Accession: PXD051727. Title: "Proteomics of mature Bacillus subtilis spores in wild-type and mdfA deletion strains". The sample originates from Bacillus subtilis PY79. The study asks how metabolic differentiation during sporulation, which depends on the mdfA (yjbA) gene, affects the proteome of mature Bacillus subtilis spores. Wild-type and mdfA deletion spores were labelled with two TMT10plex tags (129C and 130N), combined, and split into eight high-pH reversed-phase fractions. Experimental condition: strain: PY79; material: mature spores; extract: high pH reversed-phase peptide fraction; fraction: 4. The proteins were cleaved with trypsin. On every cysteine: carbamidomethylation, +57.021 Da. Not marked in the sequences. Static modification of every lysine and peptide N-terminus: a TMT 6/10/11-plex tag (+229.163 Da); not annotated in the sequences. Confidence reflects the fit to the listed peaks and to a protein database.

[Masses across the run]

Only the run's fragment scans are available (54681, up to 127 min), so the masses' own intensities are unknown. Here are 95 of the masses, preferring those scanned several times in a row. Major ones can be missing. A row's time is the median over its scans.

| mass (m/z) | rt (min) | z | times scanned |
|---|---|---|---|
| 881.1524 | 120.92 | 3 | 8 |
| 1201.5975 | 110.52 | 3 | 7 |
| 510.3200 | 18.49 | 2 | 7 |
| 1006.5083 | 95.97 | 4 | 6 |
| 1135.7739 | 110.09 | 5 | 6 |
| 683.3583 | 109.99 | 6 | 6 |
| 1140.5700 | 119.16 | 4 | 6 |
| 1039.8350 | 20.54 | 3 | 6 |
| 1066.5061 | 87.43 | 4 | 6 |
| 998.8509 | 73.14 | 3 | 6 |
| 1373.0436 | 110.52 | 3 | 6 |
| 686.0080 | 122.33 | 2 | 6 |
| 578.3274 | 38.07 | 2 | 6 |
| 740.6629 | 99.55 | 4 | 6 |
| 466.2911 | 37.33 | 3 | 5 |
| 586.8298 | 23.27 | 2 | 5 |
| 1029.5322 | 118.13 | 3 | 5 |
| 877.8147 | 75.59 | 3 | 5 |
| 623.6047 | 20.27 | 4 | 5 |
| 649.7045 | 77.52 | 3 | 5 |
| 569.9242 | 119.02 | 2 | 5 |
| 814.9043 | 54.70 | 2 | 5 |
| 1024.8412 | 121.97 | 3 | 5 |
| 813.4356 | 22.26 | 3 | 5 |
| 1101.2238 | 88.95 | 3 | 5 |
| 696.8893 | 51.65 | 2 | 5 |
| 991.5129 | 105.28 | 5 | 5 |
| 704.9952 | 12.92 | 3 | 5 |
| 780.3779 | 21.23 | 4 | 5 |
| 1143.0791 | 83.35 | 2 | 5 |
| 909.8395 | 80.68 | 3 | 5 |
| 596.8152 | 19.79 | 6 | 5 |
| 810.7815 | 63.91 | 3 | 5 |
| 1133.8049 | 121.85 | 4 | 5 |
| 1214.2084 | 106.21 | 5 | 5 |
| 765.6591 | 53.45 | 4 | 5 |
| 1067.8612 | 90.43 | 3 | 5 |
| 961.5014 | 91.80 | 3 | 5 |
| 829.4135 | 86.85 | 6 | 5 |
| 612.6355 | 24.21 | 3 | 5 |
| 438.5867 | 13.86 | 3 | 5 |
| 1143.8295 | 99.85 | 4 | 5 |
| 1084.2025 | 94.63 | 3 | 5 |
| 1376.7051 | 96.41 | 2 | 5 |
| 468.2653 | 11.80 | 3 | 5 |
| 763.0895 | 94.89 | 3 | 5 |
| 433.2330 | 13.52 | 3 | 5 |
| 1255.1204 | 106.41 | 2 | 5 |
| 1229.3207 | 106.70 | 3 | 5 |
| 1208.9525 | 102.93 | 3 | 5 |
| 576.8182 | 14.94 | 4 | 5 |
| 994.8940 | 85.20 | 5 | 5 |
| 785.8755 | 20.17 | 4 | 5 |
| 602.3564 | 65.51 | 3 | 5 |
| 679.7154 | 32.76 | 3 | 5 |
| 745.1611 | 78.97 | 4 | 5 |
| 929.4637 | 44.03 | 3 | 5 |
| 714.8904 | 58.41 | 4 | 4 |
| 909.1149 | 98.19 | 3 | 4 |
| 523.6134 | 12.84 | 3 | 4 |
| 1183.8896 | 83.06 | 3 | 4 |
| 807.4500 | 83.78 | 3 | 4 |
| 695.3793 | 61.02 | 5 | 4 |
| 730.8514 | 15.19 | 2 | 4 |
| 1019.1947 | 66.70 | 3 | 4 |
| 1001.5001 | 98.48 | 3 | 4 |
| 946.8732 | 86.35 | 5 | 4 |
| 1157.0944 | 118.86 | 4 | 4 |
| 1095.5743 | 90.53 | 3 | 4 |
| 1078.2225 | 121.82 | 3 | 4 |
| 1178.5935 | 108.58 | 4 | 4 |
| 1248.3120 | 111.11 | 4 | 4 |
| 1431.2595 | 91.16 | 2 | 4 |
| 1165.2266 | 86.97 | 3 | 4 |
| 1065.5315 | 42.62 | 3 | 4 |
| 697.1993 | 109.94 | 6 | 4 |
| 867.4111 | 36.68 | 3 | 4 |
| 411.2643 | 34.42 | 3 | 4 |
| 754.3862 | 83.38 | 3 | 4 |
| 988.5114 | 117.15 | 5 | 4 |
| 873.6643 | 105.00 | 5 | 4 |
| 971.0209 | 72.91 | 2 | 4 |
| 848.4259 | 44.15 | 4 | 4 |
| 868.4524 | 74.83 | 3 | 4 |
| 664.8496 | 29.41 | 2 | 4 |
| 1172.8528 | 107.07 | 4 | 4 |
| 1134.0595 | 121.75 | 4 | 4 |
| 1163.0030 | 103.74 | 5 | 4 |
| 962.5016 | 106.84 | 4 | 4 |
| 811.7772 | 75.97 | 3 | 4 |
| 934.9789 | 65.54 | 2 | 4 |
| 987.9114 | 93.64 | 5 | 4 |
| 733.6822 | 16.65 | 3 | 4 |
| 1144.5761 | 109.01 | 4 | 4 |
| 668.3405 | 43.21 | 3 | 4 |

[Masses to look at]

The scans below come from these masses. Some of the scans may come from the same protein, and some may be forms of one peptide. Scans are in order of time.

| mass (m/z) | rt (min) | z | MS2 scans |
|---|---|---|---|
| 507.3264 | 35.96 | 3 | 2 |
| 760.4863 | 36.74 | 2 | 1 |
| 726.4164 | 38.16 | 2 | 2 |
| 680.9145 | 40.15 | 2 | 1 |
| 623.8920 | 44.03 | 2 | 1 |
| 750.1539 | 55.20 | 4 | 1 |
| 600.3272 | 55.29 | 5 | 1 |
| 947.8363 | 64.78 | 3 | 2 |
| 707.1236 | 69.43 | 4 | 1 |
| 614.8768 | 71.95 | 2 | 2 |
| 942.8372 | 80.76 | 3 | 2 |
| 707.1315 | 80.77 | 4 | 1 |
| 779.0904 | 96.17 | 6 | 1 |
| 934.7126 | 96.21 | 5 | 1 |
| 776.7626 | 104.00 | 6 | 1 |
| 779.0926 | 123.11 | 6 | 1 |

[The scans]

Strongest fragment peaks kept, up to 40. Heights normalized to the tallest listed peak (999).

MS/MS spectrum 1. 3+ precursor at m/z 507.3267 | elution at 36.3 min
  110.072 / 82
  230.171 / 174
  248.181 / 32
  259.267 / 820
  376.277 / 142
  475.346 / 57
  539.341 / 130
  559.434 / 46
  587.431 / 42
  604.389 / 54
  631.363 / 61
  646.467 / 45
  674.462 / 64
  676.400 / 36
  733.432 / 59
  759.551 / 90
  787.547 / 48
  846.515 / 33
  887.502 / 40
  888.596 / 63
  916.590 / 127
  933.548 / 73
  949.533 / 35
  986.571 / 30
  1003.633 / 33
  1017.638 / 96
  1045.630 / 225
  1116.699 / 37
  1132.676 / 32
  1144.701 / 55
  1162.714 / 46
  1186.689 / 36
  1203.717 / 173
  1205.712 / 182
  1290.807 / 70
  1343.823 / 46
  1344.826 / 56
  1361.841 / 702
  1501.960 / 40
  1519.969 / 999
Top hit: KSLEEVK
ID confidence: 0.99
Other possibilities: none found
Assignments: 1519.969 is precursor, 1045.630 is b_5, 230.171 is cleaved tag, 376.277 is y_1, 916.590 is b_4, 1017.638 is a_5, 759.551 is a_3, 933.548 is y_6, 674.462 is b_2, 888.596 is a_4, 733.432 is y_4, 475.346 is y_2, 1144.701 is b_6, 604.389 is y_3, 787.547 is b_3, 559.434 is a_1, 646.467 is a_2, 587.431 is b_1, 846.515 is y_5

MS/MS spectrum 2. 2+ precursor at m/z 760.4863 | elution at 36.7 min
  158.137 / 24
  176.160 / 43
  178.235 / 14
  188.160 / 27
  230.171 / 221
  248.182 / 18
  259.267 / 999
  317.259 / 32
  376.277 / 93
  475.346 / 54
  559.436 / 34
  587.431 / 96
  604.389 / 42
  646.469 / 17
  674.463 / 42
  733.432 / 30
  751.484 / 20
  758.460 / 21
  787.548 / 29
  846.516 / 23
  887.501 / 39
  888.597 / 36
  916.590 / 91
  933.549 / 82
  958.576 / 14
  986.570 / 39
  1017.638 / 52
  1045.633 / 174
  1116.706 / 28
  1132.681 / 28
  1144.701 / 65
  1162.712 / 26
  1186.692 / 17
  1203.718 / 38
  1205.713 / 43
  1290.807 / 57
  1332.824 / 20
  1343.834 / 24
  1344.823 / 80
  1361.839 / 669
The same neutral mass as scan 1, at another charge and at about the same time. Shared peaks include that scan's b_5, b_6, y_1, y_2, y_3, y_4, y_5 and y_6.
Top hit: KSLEEVK
ID confidence: 0.99
Other possibilities: none found
Assignments: 230.171 is cleaved tag, 1045.633 is b_5, 587.431 is b_1, 376.277 is y_1, 916.590 is b_4, 933.549 is y_6, 1144.701 is b_6, 475.346 is y_2, 1017.638 is a_5, 674.463 is b_2, 604.389 is y_3, 888.597 is a_4, 559.436 is a_1, 733.432 is y_4, 787.548 is b_3, 1116.706 is a_6, 846.516 is y_5, 751.484 is precursor-H2O^2+, 646.469 is a_2

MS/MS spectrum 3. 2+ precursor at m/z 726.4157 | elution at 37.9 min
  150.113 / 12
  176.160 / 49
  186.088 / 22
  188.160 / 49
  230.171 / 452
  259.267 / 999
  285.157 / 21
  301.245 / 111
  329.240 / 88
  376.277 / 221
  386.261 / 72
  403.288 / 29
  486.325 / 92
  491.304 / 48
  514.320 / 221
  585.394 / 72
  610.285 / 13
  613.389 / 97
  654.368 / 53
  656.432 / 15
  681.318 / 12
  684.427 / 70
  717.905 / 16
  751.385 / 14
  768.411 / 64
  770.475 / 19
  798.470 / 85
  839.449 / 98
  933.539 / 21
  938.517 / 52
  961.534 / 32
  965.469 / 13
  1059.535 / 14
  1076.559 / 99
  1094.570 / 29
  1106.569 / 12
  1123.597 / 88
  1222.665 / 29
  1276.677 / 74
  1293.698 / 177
Top hit: VGQVANYDK
ID confidence: 0.99
Other possibilities: none found
Assignments: 230.171 is cleaved tag, 376.277 is y_1, 514.320 is b_3, 301.245 is a_1, 1076.559 is b_8, 839.449 is y_5, 613.389 is b_4, 486.325 is a_3, 1123.597 is y_8, 329.240 is b_1, 798.470 is b_6, 585.394 is a_4, 386.261 is b_2, 684.427 is b_5, 768.411 is y_4, 654.368 is y_3, 938.517 is y_6, 491.304 is y_2, 961.534 is b_7, 186.088 is internal-GQ, 285.157 is internal-GQV, 933.539 is a_7, 770.475 is a_6, 717.905 is precursor-NH3^2+, 656.432 is a_5, 1059.535 is b_8-NH3, 751.385 is y_4-NH3, 1106.569 is y_8-NH3

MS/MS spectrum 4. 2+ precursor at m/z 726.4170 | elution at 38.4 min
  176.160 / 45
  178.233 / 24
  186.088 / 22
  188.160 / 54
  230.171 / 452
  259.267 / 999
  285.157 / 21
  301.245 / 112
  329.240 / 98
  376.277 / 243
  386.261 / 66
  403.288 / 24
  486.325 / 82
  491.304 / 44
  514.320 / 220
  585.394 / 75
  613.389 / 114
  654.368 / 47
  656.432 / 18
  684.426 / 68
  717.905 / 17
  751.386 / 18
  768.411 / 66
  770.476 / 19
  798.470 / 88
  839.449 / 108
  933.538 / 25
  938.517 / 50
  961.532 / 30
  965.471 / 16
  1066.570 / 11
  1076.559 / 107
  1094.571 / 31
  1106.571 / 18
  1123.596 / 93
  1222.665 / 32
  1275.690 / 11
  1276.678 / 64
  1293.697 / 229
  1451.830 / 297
Same precursor as scan 3. Shared peaks include scan 3's b_8, y_1, y_2, y_3, y_4, y_5, y_6 and y_8.
Top hit: VGQVANYDK
ID confidence: 0.99
Other possibilities: none found
Assignments: 230.171 is cleaved tag, 1451.830 is precursor, 376.277 is y_1, 514.320 is b_3, 613.389 is b_4, 301.245 is a_1, 839.449 is y_5, 1076.559 is b_8, 329.240 is b_1, 1123.596 is y_8, 798.470 is b_6, 486.325 is a_3, 585.394 is a_4, 684.426 is b_5, 386.261 is b_2, 768.411 is y_4, 938.517 is y_6, 654.368 is y_3, 491.304 is y_2, 961.532 is b_7, 933.538 is a_7, 186.088 is internal-GQ, 285.157 is internal-GQV, 770.476 is a_6, 1106.571 is y_8-NH3, 656.432 is a_5, 751.386 is y_4-NH3, 717.905 is precursor-NH3^2+, 1066.570 is y_7

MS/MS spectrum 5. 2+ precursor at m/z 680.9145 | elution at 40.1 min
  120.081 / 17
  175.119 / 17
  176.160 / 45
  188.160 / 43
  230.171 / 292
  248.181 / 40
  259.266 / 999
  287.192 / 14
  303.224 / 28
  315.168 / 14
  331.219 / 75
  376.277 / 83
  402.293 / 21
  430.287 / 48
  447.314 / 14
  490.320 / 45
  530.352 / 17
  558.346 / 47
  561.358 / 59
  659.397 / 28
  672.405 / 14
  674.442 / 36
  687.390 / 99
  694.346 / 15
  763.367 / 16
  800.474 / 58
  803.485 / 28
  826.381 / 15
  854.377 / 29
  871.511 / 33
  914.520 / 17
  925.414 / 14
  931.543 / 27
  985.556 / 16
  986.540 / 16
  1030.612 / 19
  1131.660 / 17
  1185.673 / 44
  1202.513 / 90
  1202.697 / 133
Top hit: TVQELANK
ID confidence: 0.99
Other possibilities: none found
Assignments: 230.171 is cleaved tag, 687.390 is b_4, 376.277 is y_1, 331.219 is b_1, 561.358 is y_3, 800.474 is b_5, 430.287 is b_2, 558.346 is b_3, 490.320 is y_2, 674.442 is y_4, 871.511 is b_6, 303.224 is a_1, 659.397 is a_4, 803.485 is y_5, 931.543 is y_6, 402.293 is a_2, 1030.612 is y_7, 530.352 is a_3, 914.520 is y_6-NH3, 985.556 is b_7, 672.405 is precursor-NH3^2+

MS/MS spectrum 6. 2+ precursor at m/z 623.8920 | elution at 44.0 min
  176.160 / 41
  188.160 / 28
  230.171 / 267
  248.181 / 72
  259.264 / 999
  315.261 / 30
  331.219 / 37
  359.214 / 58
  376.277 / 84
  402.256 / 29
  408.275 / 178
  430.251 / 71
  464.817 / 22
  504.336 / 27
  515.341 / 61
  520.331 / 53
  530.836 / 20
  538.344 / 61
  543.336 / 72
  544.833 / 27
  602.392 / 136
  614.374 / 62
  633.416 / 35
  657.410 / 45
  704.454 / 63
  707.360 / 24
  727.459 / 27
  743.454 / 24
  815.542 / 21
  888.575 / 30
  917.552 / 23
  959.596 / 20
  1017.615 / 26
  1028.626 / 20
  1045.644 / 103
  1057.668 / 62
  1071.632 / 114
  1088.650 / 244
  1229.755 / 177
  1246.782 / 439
Top hit: EAIALGSK
ID confidence: 0.99
Other possibilities: none found
Assignments: 1246.782 is precursor, 230.171 is cleaved tag, 376.277 is y_1, 543.336 is b_3, 430.251 is b_2, 704.454 is y_5, 614.374 is b_4, 515.341 is a_3, 359.214 is b_1, 520.331 is y_3, 331.219 is a_1, 633.416 is y_4, 888.575 is y_7, 402.256 is a_2, 727.459 is b_5

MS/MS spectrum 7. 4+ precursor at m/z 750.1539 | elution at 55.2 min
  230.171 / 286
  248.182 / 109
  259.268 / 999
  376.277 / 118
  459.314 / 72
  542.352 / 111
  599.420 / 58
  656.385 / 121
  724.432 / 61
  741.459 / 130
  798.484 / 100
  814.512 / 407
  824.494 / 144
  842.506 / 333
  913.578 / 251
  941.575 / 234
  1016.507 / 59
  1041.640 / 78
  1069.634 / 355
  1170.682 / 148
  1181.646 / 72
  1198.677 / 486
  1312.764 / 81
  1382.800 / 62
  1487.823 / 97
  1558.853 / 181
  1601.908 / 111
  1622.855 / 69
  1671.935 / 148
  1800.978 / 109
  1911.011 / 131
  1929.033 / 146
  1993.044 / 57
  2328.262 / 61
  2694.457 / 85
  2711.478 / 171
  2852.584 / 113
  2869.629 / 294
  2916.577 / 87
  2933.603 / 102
Top hit: RAGINTVQELANKTEEDM[Oxidation]M[Oxidation]K
ID confidence: 0.90
Other possibilities: none found
Assignments: 1198.677 is b_9, 814.512 is a_6, 1069.634 is b_8, 842.506 is b_6, 230.171 is cleaved tag, 913.578 is a_7, 941.575 is b_7, 1170.682 is a_9, 824.494 is b_6-H2O, 741.459 is b_5, 656.385 is b_10^2+, 376.277 is y_1, 1041.640 is a_8, 1181.646 is b_9-NH3, 459.314 is y_2-CH4SO, 1622.855 is y_10-CH4SO, 1382.800 is b_11, 2328.262 is b_17, 724.432 is b_5-NH3, 1993.044 is y_13-CH4SO

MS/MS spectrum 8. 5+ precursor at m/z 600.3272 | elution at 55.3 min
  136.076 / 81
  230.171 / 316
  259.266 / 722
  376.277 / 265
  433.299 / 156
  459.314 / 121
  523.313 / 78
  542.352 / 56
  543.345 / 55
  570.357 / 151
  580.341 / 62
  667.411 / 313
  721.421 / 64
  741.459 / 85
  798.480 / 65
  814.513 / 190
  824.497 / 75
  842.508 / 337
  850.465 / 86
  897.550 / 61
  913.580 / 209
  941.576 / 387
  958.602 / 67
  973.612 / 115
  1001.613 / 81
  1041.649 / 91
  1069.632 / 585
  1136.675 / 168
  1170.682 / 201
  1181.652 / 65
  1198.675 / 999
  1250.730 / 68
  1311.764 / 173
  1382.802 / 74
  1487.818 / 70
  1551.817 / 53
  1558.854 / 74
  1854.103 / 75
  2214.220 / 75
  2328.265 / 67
Same neutral mass as scan 7, at another charge and at about the same time. Recurring here: scan 7's b_5, b_6, b_7, b_8, b_9, b_11, b_17 and y_1.
Top hit: RAGINTVQELANKTEEDM[Oxidation]M[Oxidation]K
ID confidence: 0.99
Other possibilities: none found
Assignments: 1198.675 is b_9, 1069.632 is b_8, 941.576 is b_7, 842.508 is b_6, 230.171 is cleaved tag, 376.277 is y_1, 913.580 is a_7, 1170.682 is a_9, 814.513 is a_6, 1311.764 is b_10, 459.314 is y_2-CH4SO, 741.459 is b_5, 523.313 is y_2, 1854.103 is b_13, 824.497 is b_6-H2O, 1382.802 is b_11, 2328.265 is b_17, 1181.652 is b_9-NH3, 543.345 is internal-ANK, 1551.817 is y_9-CH4SO

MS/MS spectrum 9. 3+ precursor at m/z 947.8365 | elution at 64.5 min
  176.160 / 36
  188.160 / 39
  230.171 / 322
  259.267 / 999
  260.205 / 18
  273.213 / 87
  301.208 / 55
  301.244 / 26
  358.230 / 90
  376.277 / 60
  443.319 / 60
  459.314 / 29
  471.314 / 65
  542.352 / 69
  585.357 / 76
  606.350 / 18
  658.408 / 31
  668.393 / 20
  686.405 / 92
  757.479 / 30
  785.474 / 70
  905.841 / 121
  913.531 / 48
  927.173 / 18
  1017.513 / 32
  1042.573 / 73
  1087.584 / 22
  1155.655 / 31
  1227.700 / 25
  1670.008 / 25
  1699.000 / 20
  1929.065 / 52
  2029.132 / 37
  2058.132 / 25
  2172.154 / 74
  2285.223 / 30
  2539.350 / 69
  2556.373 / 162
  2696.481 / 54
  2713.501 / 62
Relative to scan 7, this peptide measures about 156.10 Da lighter. Recurring here: that scan's y_1. Moved by the same mass: that scan's b_5 to 585.357 (b_4 here), b_6 to 686.405 (b_5 here), b_7 to 785.474 (b_6 here), b_8 to 913.531 (b_7 here), b_9 to 1042.573 (b_8 here).
Top hit: AGINTVQELANKTEEDM[Oxidation]M[Oxidation]K
ID confidence: 0.99
Other possibilities: none found
Assignments: 230.171 is cleaved tag, 686.405 is b_5, 358.230 is b_2, 273.213 is a_1, 585.357 is b_4, 2172.154 is b_16, 1042.573 is b_8, 785.474 is b_6, 471.314 is b_3, 443.319 is a_3, 376.277 is y_1, 301.208 is b_1, 913.531 is b_7, 1155.655 is b_9, 658.408 is a_5, 757.479 is a_6, 459.314 is y_2-CH4SO, 668.393 is b_5-H2O, 606.350 is y_3-CH4SO

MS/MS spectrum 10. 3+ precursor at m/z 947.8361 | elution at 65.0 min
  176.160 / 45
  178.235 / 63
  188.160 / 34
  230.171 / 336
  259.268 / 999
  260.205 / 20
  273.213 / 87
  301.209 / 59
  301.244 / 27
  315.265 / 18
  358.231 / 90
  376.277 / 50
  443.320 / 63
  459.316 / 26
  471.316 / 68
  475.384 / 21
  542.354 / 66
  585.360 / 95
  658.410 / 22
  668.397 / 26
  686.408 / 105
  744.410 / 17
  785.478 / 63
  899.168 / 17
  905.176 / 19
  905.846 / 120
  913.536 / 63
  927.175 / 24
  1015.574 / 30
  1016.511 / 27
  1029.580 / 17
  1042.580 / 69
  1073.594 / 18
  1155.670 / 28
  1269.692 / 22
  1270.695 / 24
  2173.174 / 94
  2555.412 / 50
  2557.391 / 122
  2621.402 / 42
Same precursor as scan 9. Shared peaks include that scan's b_3, b_4, b_5, b_6, b_7, b_8, b_9 and y_1.
Top hit: AGINTVQELANKTEEDM[Oxidation]M[Oxidation]K
ID confidence: 0.99
Other possibilities: none found
Assignments: 230.171 is cleaved tag, 686.408 is b_5, 585.360 is b_4, 358.231 is b_2, 273.213 is a_1, 1042.580 is b_8, 471.316 is b_3, 443.320 is a_3, 785.478 is b_6, 913.536 is b_7, 301.209 is b_1, 376.277 is y_1, 1155.670 is b_9, 459.316 is y_2-CH4SO, 668.397 is b_5-H2O, 658.410 is a_5

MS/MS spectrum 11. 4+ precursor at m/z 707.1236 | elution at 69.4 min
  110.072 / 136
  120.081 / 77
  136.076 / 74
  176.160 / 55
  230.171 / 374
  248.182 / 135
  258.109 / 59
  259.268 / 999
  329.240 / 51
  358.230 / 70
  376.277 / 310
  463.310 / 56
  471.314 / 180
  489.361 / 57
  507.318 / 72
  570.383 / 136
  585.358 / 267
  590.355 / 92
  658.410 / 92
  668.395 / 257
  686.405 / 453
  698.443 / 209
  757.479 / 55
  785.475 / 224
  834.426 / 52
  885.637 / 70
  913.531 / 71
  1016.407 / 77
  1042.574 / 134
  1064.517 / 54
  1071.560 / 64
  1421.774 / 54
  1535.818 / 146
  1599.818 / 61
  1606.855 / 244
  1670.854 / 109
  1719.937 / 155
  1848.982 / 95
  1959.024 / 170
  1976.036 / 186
Against scan 10, this peptide measures about 16.02 Da lighter. Recurring here: that scan's b_2, b_3, b_4, b_5, b_6, b_7, b_8 and y_1.
Top hit: AGINTVQELANKTEEDM[Oxidation]MK
ID confidence: 0.85
Other possibilities: none found
Assignments: 686.405 is b_5, 230.171 is cleaved tag, 376.277 is y_1, 585.358 is b_4, 668.395 is b_5-H2O, 1606.855 is y_10-CH4SO, 785.475 is b_6, 471.314 is b_3, 1719.937 is y_11-CH4SO, 1535.818 is y_9-CH4SO, 1042.574 is b_8, 1670.854 is y_10, 1848.982 is y_12-CH4SO, 658.410 is a_5, 590.355 is y_3-CH4SO, 507.318 is y_2, 913.531 is b_7, 358.230 is b_2, 1599.818 is y_9, 757.479 is a_6, 1064.517 is y_7-CH4SO, 1421.774 is y_8-CH4SO, 834.426 is y_5-CH4SO

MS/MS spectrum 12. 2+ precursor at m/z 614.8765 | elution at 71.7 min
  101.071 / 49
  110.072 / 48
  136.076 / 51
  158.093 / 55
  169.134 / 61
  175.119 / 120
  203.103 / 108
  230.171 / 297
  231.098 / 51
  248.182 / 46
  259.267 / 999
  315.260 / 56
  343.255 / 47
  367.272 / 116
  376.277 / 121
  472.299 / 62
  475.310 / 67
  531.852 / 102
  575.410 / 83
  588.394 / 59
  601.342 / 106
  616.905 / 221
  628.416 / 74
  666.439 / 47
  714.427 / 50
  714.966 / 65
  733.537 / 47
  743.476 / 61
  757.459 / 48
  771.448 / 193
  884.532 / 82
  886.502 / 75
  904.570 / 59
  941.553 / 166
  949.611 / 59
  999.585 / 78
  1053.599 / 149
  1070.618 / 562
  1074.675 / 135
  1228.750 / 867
Top hit: LEELGLGLR
ID confidence: 0.99
Other possibilities: none found
Assignments: 1228.750 is precursor, 230.171 is cleaved tag, 771.448 is b_5, 941.553 is b_7, 175.119 is y_1, 601.342 is b_3, 884.532 is b_6, 886.502 is y_8, 628.416 is y_6, 472.299 is b_2, 315.260 is a_1, 158.093 is y_1-NH3, 714.427 is b_4, 757.459 is y_7, 343.255 is b_1

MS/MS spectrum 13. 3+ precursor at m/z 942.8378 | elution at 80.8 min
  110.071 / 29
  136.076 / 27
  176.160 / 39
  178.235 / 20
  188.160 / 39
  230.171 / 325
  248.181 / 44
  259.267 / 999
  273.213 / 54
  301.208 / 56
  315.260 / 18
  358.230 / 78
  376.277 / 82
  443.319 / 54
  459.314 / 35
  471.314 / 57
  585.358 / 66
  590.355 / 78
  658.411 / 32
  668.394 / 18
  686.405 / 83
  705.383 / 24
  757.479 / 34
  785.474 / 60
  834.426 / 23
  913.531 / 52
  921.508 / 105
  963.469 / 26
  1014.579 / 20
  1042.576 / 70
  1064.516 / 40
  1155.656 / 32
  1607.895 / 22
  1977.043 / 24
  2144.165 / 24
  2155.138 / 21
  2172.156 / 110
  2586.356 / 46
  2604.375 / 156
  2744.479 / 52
Top hit: AGINTVQELANKTEEDMM[Oxidation]K with an M+1 precursor
ID confidence: 0.50
Other possibilities: AGINTVQELANKTEEDM[Oxidation]MK with an M+1 precursor, probability 0.45
Assignments (first sequence): 230.171 is cleaved tag, 2172.156 is b_16, 686.405 is b_5, 376.277 is y_1, 358.230 is b_2, 590.355 is y_3-CH4SO, 1042.576 is b_8, 585.358 is b_4, 785.474 is b_6, 471.314 is b_3, 301.208 is b_1, 273.213 is a_1, 443.319 is a_3, 913.531 is b_7, 1064.516 is y_7-CH4SO, 459.314 is y_2-CH4SO, 757.479 is a_6, 1155.656 is b_9, 658.411 is a_5, 963.469 is y_6-CH4SO, 705.383 is y_4-CH4SO, 2144.165 is a_16, 1977.043 is y_13-CH4SO, 834.426 is y_5-CH4SO, 2155.138 is b_16-NH3, 1014.579 is a_8, 668.394 is b_5-H2O

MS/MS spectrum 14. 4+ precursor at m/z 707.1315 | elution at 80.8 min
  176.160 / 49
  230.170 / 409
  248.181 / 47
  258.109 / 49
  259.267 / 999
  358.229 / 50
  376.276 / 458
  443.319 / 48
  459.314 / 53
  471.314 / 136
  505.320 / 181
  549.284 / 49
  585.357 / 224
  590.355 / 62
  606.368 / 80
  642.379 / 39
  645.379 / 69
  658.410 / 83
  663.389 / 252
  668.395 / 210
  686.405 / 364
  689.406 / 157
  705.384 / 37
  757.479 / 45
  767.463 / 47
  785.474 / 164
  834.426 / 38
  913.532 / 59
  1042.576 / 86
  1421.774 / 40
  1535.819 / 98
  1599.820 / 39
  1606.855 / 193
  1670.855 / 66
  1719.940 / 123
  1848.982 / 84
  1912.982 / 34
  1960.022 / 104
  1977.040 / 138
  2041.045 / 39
Same precursor as scan 11, but 11 min later. Shared peaks include scan 11's b_4, b_5, b_6, b_7, b_8, y_1, y_9 and y_10.
Top hit: AGINTVQELANKTEEDM[Oxidation]MK
ID confidence: 0.55
Other possibilities: AGINTVQELANKTEEDMM[Oxidation]K, probability 0.45
Assignments (first sequence): 376.276 is y_1, 230.170 is cleaved tag, 686.405 is b_5, 585.357 is b_4, 668.395 is b_5-H2O, 1606.855 is y_10-CH4SO, 785.474 is b_6, 1977.040 is y_13-CH4SO, 471.314 is b_3, 1719.940 is y_11-CH4SO, 1535.819 is y_9-CH4SO, 1042.576 is b_8, 1848.982 is y_12-CH4SO, 658.410 is a_5, 1670.855 is y_10, 590.355 is y_3-CH4SO, 913.532 is b_7, 358.229 is b_2, 443.319 is a_3, 767.463 is b_6-H2O, 757.479 is a_6, 1421.774 is y_8-CH4SO, 1599.820 is y_9, 2041.045 is y_13, 834.426 is y_5-CH4SO, 705.384 is y_4-CH4SO, 1912.982 is y_12

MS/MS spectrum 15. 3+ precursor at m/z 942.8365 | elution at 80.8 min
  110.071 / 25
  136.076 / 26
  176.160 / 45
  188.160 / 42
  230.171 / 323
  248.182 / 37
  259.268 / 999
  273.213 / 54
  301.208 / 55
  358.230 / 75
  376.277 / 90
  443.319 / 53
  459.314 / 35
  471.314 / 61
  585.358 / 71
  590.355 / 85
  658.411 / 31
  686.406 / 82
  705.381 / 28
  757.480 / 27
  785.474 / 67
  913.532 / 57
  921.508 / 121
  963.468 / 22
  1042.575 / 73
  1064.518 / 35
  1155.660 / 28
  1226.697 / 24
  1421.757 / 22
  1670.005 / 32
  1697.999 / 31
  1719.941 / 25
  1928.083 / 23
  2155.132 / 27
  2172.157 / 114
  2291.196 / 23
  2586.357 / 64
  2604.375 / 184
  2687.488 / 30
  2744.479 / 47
Top hit: AGINTVQELANKTEEDMM[Oxidation]K with an M+1 precursor
ID confidence: 0.50
Other possibilities: AGINTVQELANKTEEDM[Oxidation]MK with an M+1 precursor, probability 0.45
Assignments (first sequence): 230.171 is cleaved tag, 2172.157 is b_16, 376.277 is y_1, 590.355 is y_3-CH4SO, 686.406 is b_5, 358.230 is b_2, 1042.575 is b_8, 585.358 is b_4, 785.474 is b_6, 471.314 is b_3, 913.532 is b_7, 301.208 is b_1, 273.213 is a_1, 443.319 is a_3, 1064.518 is y_7-CH4SO, 459.314 is y_2-CH4SO, 1670.005 is a_12, 1697.999 is b_12, 658.411 is a_5, 1155.660 is b_9, 705.381 is y_4-CH4SO, 757.480 is a_6, 2155.132 is b_16-NH3, 1719.941 is y_11-CH4SO, 1226.697 is b_10, 1928.083 is b_14, 2291.196 is y_16-CH4SO, 963.468 is y_6-CH4SO

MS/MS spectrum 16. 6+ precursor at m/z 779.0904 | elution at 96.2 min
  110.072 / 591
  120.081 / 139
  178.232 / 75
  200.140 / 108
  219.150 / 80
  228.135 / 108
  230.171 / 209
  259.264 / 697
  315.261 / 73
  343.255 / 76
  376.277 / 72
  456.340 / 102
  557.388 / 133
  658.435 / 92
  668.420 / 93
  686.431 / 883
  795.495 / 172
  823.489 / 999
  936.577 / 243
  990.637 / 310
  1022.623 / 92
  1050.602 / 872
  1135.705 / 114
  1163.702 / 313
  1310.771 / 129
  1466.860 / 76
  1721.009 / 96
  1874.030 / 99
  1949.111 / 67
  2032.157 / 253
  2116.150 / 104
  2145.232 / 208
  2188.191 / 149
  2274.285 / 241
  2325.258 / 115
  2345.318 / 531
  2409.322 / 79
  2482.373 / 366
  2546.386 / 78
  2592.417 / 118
Top hit: ILTEHLNIFVGLTDEAQHAEIM[Oxidation]VEKEEDQKEK
ID confidence: 0.99
Other possibilities: none found
Assignments: 823.489 is b_5, 686.431 is b_4, 110.072 is immonium H, 2345.318 is y_14-CH4SO, 2482.373 is y_15-CH4SO, 1163.702 is b_8, 990.637 is y_4, 2032.157 is y_11-CH4SO, 936.577 is b_6, 2274.285 is y_13-CH4SO, 230.171 is cleaved tag, 2145.232 is y_12-CH4SO, 795.495 is a_5, 120.081 is immonium F, 557.388 is b_3, 1310.771 is b_9, 1135.705 is a_8, 200.140 is internal-LN-CO, 228.135 is internal-LN, 456.340 is b_2, 1721.009 is y_8, 668.420 is b_4-H2O, 658.435 is a_4, 2409.322 is y_14, 2546.386 is y_15, 1466.860 is b_11, 343.255 is b_1, 315.261 is a_1, 376.277 is y_1, 1949.111 is y_10

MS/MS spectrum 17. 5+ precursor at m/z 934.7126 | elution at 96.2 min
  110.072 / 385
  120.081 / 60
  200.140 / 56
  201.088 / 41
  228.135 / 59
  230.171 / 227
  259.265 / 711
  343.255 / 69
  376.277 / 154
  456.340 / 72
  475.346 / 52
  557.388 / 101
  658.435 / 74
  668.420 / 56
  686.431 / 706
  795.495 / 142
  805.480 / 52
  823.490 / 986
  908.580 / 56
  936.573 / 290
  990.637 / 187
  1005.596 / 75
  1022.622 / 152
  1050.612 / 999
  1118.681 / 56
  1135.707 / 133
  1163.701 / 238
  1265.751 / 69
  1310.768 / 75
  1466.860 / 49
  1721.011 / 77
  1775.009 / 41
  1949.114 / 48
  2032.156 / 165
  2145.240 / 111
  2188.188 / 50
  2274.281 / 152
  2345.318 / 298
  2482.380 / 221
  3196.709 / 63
The same neutral mass as scan 16, at another charge and at about the same time. The peaks in common include scan 16's b_6, b_8, b_9, b_11, y_1, y_4, y_8 and y_10.
Top hit: ILTEHLNIFVGLTDEAQHAEIM[Oxidation]VEKEEDQKEK
ID confidence: 0.90
Other possibilities: none found
Assignments: 1050.612 is b_7, 823.490 is b_5, 686.431 is b_4, 110.072 is immonium H, 2345.318 is y_14-CH4SO, 936.573 is b_6, 1163.701 is b_8, 230.171 is cleaved tag, 2482.380 is y_15-CH4SO, 990.637 is y_4, 2032.156 is y_11-CH4SO, 376.277 is y_1, 1022.622 is a_7, 2274.281 is y_13-CH4SO, 795.495 is a_5, 1135.707 is a_8, 2145.240 is y_12-CH4SO, 557.388 is b_3, 1721.011 is y_8, 1310.768 is b_9, 658.435 is a_4, 456.340 is b_2, 343.255 is b_1, 3196.709 is y_22-CH4SO, 120.081 is immonium F, 228.135 is internal-LN, 668.420 is b_4-H2O, 200.140 is internal-LN-CO, 908.580 is a_6, 805.480 is b_5-H2O, 1466.860 is b_11, 1949.114 is y_10, 201.088 is internal-EA

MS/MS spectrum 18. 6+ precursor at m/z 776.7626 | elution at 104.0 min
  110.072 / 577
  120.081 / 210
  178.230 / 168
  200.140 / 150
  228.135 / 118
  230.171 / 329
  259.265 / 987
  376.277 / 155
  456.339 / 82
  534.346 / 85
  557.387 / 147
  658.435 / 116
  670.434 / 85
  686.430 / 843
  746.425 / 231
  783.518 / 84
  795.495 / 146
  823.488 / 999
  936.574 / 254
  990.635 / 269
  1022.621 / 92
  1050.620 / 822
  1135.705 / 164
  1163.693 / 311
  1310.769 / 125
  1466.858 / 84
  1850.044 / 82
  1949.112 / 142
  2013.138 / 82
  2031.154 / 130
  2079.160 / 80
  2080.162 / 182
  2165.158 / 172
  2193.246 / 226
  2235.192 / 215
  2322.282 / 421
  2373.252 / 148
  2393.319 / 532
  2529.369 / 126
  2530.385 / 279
Top hit: ILTEHLNIFVGLTDEAQHAEIMVEKEEDQKEK with an M+2 precursor
ID confidence: 0.98
Other possibilities: none found
Assignments: 823.488 is b_5, 686.430 is b_4, 1050.620 is b_7, 110.072 is immonium H, 2393.319 is y_14, 2322.282 is y_13, 230.171 is cleaved tag, 1163.693 is b_8, 2530.385 is y_15, 990.635 is y_4, 936.574 is b_6, 2193.246 is y_12, 120.081 is immonium F, 2080.162 is y_11, 1135.705 is a_8, 376.277 is y_1, 200.140 is internal-LN-CO, 557.387 is b_3, 795.495 is a_5, 1949.112 is y_10, 1310.769 is b_9, 228.135 is internal-LN, 658.435 is a_4, 1022.621 is a_7, 1466.858 is b_11, 456.339 is b_2, 1850.044 is y_9

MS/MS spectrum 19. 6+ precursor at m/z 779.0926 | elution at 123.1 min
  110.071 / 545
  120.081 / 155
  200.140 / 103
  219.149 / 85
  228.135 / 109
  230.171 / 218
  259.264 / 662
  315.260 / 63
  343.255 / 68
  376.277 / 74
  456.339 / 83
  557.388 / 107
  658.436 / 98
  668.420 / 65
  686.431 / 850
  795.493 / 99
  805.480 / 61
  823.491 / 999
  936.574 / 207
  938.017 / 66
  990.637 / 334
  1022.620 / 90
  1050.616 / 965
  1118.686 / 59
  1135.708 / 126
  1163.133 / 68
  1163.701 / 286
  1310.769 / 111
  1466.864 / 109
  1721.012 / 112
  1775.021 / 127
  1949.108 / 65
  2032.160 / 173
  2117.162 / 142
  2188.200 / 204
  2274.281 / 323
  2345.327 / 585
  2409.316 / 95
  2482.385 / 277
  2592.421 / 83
The same precursor as scan 16, but 27 min later. Recurring here: scan 16's b_8, b_9, b_11, y_1, y_4, y_8, y_10 and y_14.
Top hit: ILTEHLNIFVGLTDEAQHAEIM[Oxidation]VEKEEDQKEK
ID confidence: 0.90
Other possibilities: none found
Assignments: 823.491 is b_5, 1050.616 is b_7, 686.431 is b_4, 2345.327 is y_14-CH4SO, 110.071 is immonium H, 990.637 is y_4, 2274.281 is y_13-CH4SO, 1163.701 is b_8, 2482.385 is y_15-CH4SO, 230.171 is cleaved tag, 936.574 is b_6, 2032.160 is y_11-CH4SO, 120.081 is immonium F, 1135.708 is a_8, 1721.012 is y_8, 1310.769 is b_9, 228.135 is internal-LN, 1466.864 is b_11, 557.388 is b_3, 200.140 is internal-LN-CO, 795.493 is a_5, 658.436 is a_4, 2409.316 is y_14, 1022.620 is a_7, 456.339 is b_2, 376.277 is y_1, 343.255 is b_1, 668.420 is b_4-H2O, 1949.108 is y_10, 315.260 is a_1, 805.480 is b_5-H2O

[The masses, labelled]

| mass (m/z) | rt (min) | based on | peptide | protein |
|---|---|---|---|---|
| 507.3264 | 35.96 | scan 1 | KSLEEVK | rpoA |
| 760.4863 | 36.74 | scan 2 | KSLEEVK | rpoA |
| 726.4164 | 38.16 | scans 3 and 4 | VGQVANYDK | rpoA |
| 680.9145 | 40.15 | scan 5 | TVQELANK | rpoA |
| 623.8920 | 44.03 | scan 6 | EAIALGSK | rpoA |
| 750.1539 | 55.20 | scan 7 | RAGINTVQELANKTEEDM[Oxidation]M[Oxidation]K | rpoA |
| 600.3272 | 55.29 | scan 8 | RAGINTVQELANKTEEDM[Oxidation]M[Oxidation]K | rpoA |
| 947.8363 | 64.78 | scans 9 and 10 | AGINTVQELANKTEEDM[Oxidation]M[Oxidation]K | rpoA |
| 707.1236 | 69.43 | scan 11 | AGINTVQELANKTEEDM[Oxidation]MK | rpoA |
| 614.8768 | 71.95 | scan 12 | LEELGLGLR | rpoA |
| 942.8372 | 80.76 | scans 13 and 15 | AGINTVQELANKTEEDMM[Oxidation]K with an M+1 precursor (site uncertain) | rpoA |
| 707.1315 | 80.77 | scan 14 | AGINTVQELANKTEEDM[Oxidation]MK (site uncertain) | rpoA |
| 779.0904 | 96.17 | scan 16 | ILTEHLNIFVGLTDEAQHAEIM[Oxidation]VEKEEDQKEK | rpoA |
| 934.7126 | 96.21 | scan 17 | ILTEHLNIFVGLTDEAQHAEIM[Oxidation]VEKEEDQKEK | rpoA |
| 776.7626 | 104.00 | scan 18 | ILTEHLNIFVGLTDEAQHAEIMVEKEEDQKEK with an M+2 precursor | rpoA |
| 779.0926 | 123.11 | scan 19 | ILTEHLNIFVGLTDEAQHAEIM[Oxidation]VEKEEDQKEK | rpoA |

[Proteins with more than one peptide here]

- Scans 1, 2, 3, 4, 5, 6, 7, 8, 9, 10, 11, 12, 13, 14, 15, 16, 17, 18 and 19: 8 peptides of DNA-directed RNA polymerase subunit alpha (rpoA, P20429). These scans cover residues 185-193, 208-247, 268-287, 294-300 and 303-311 of its 314 residues.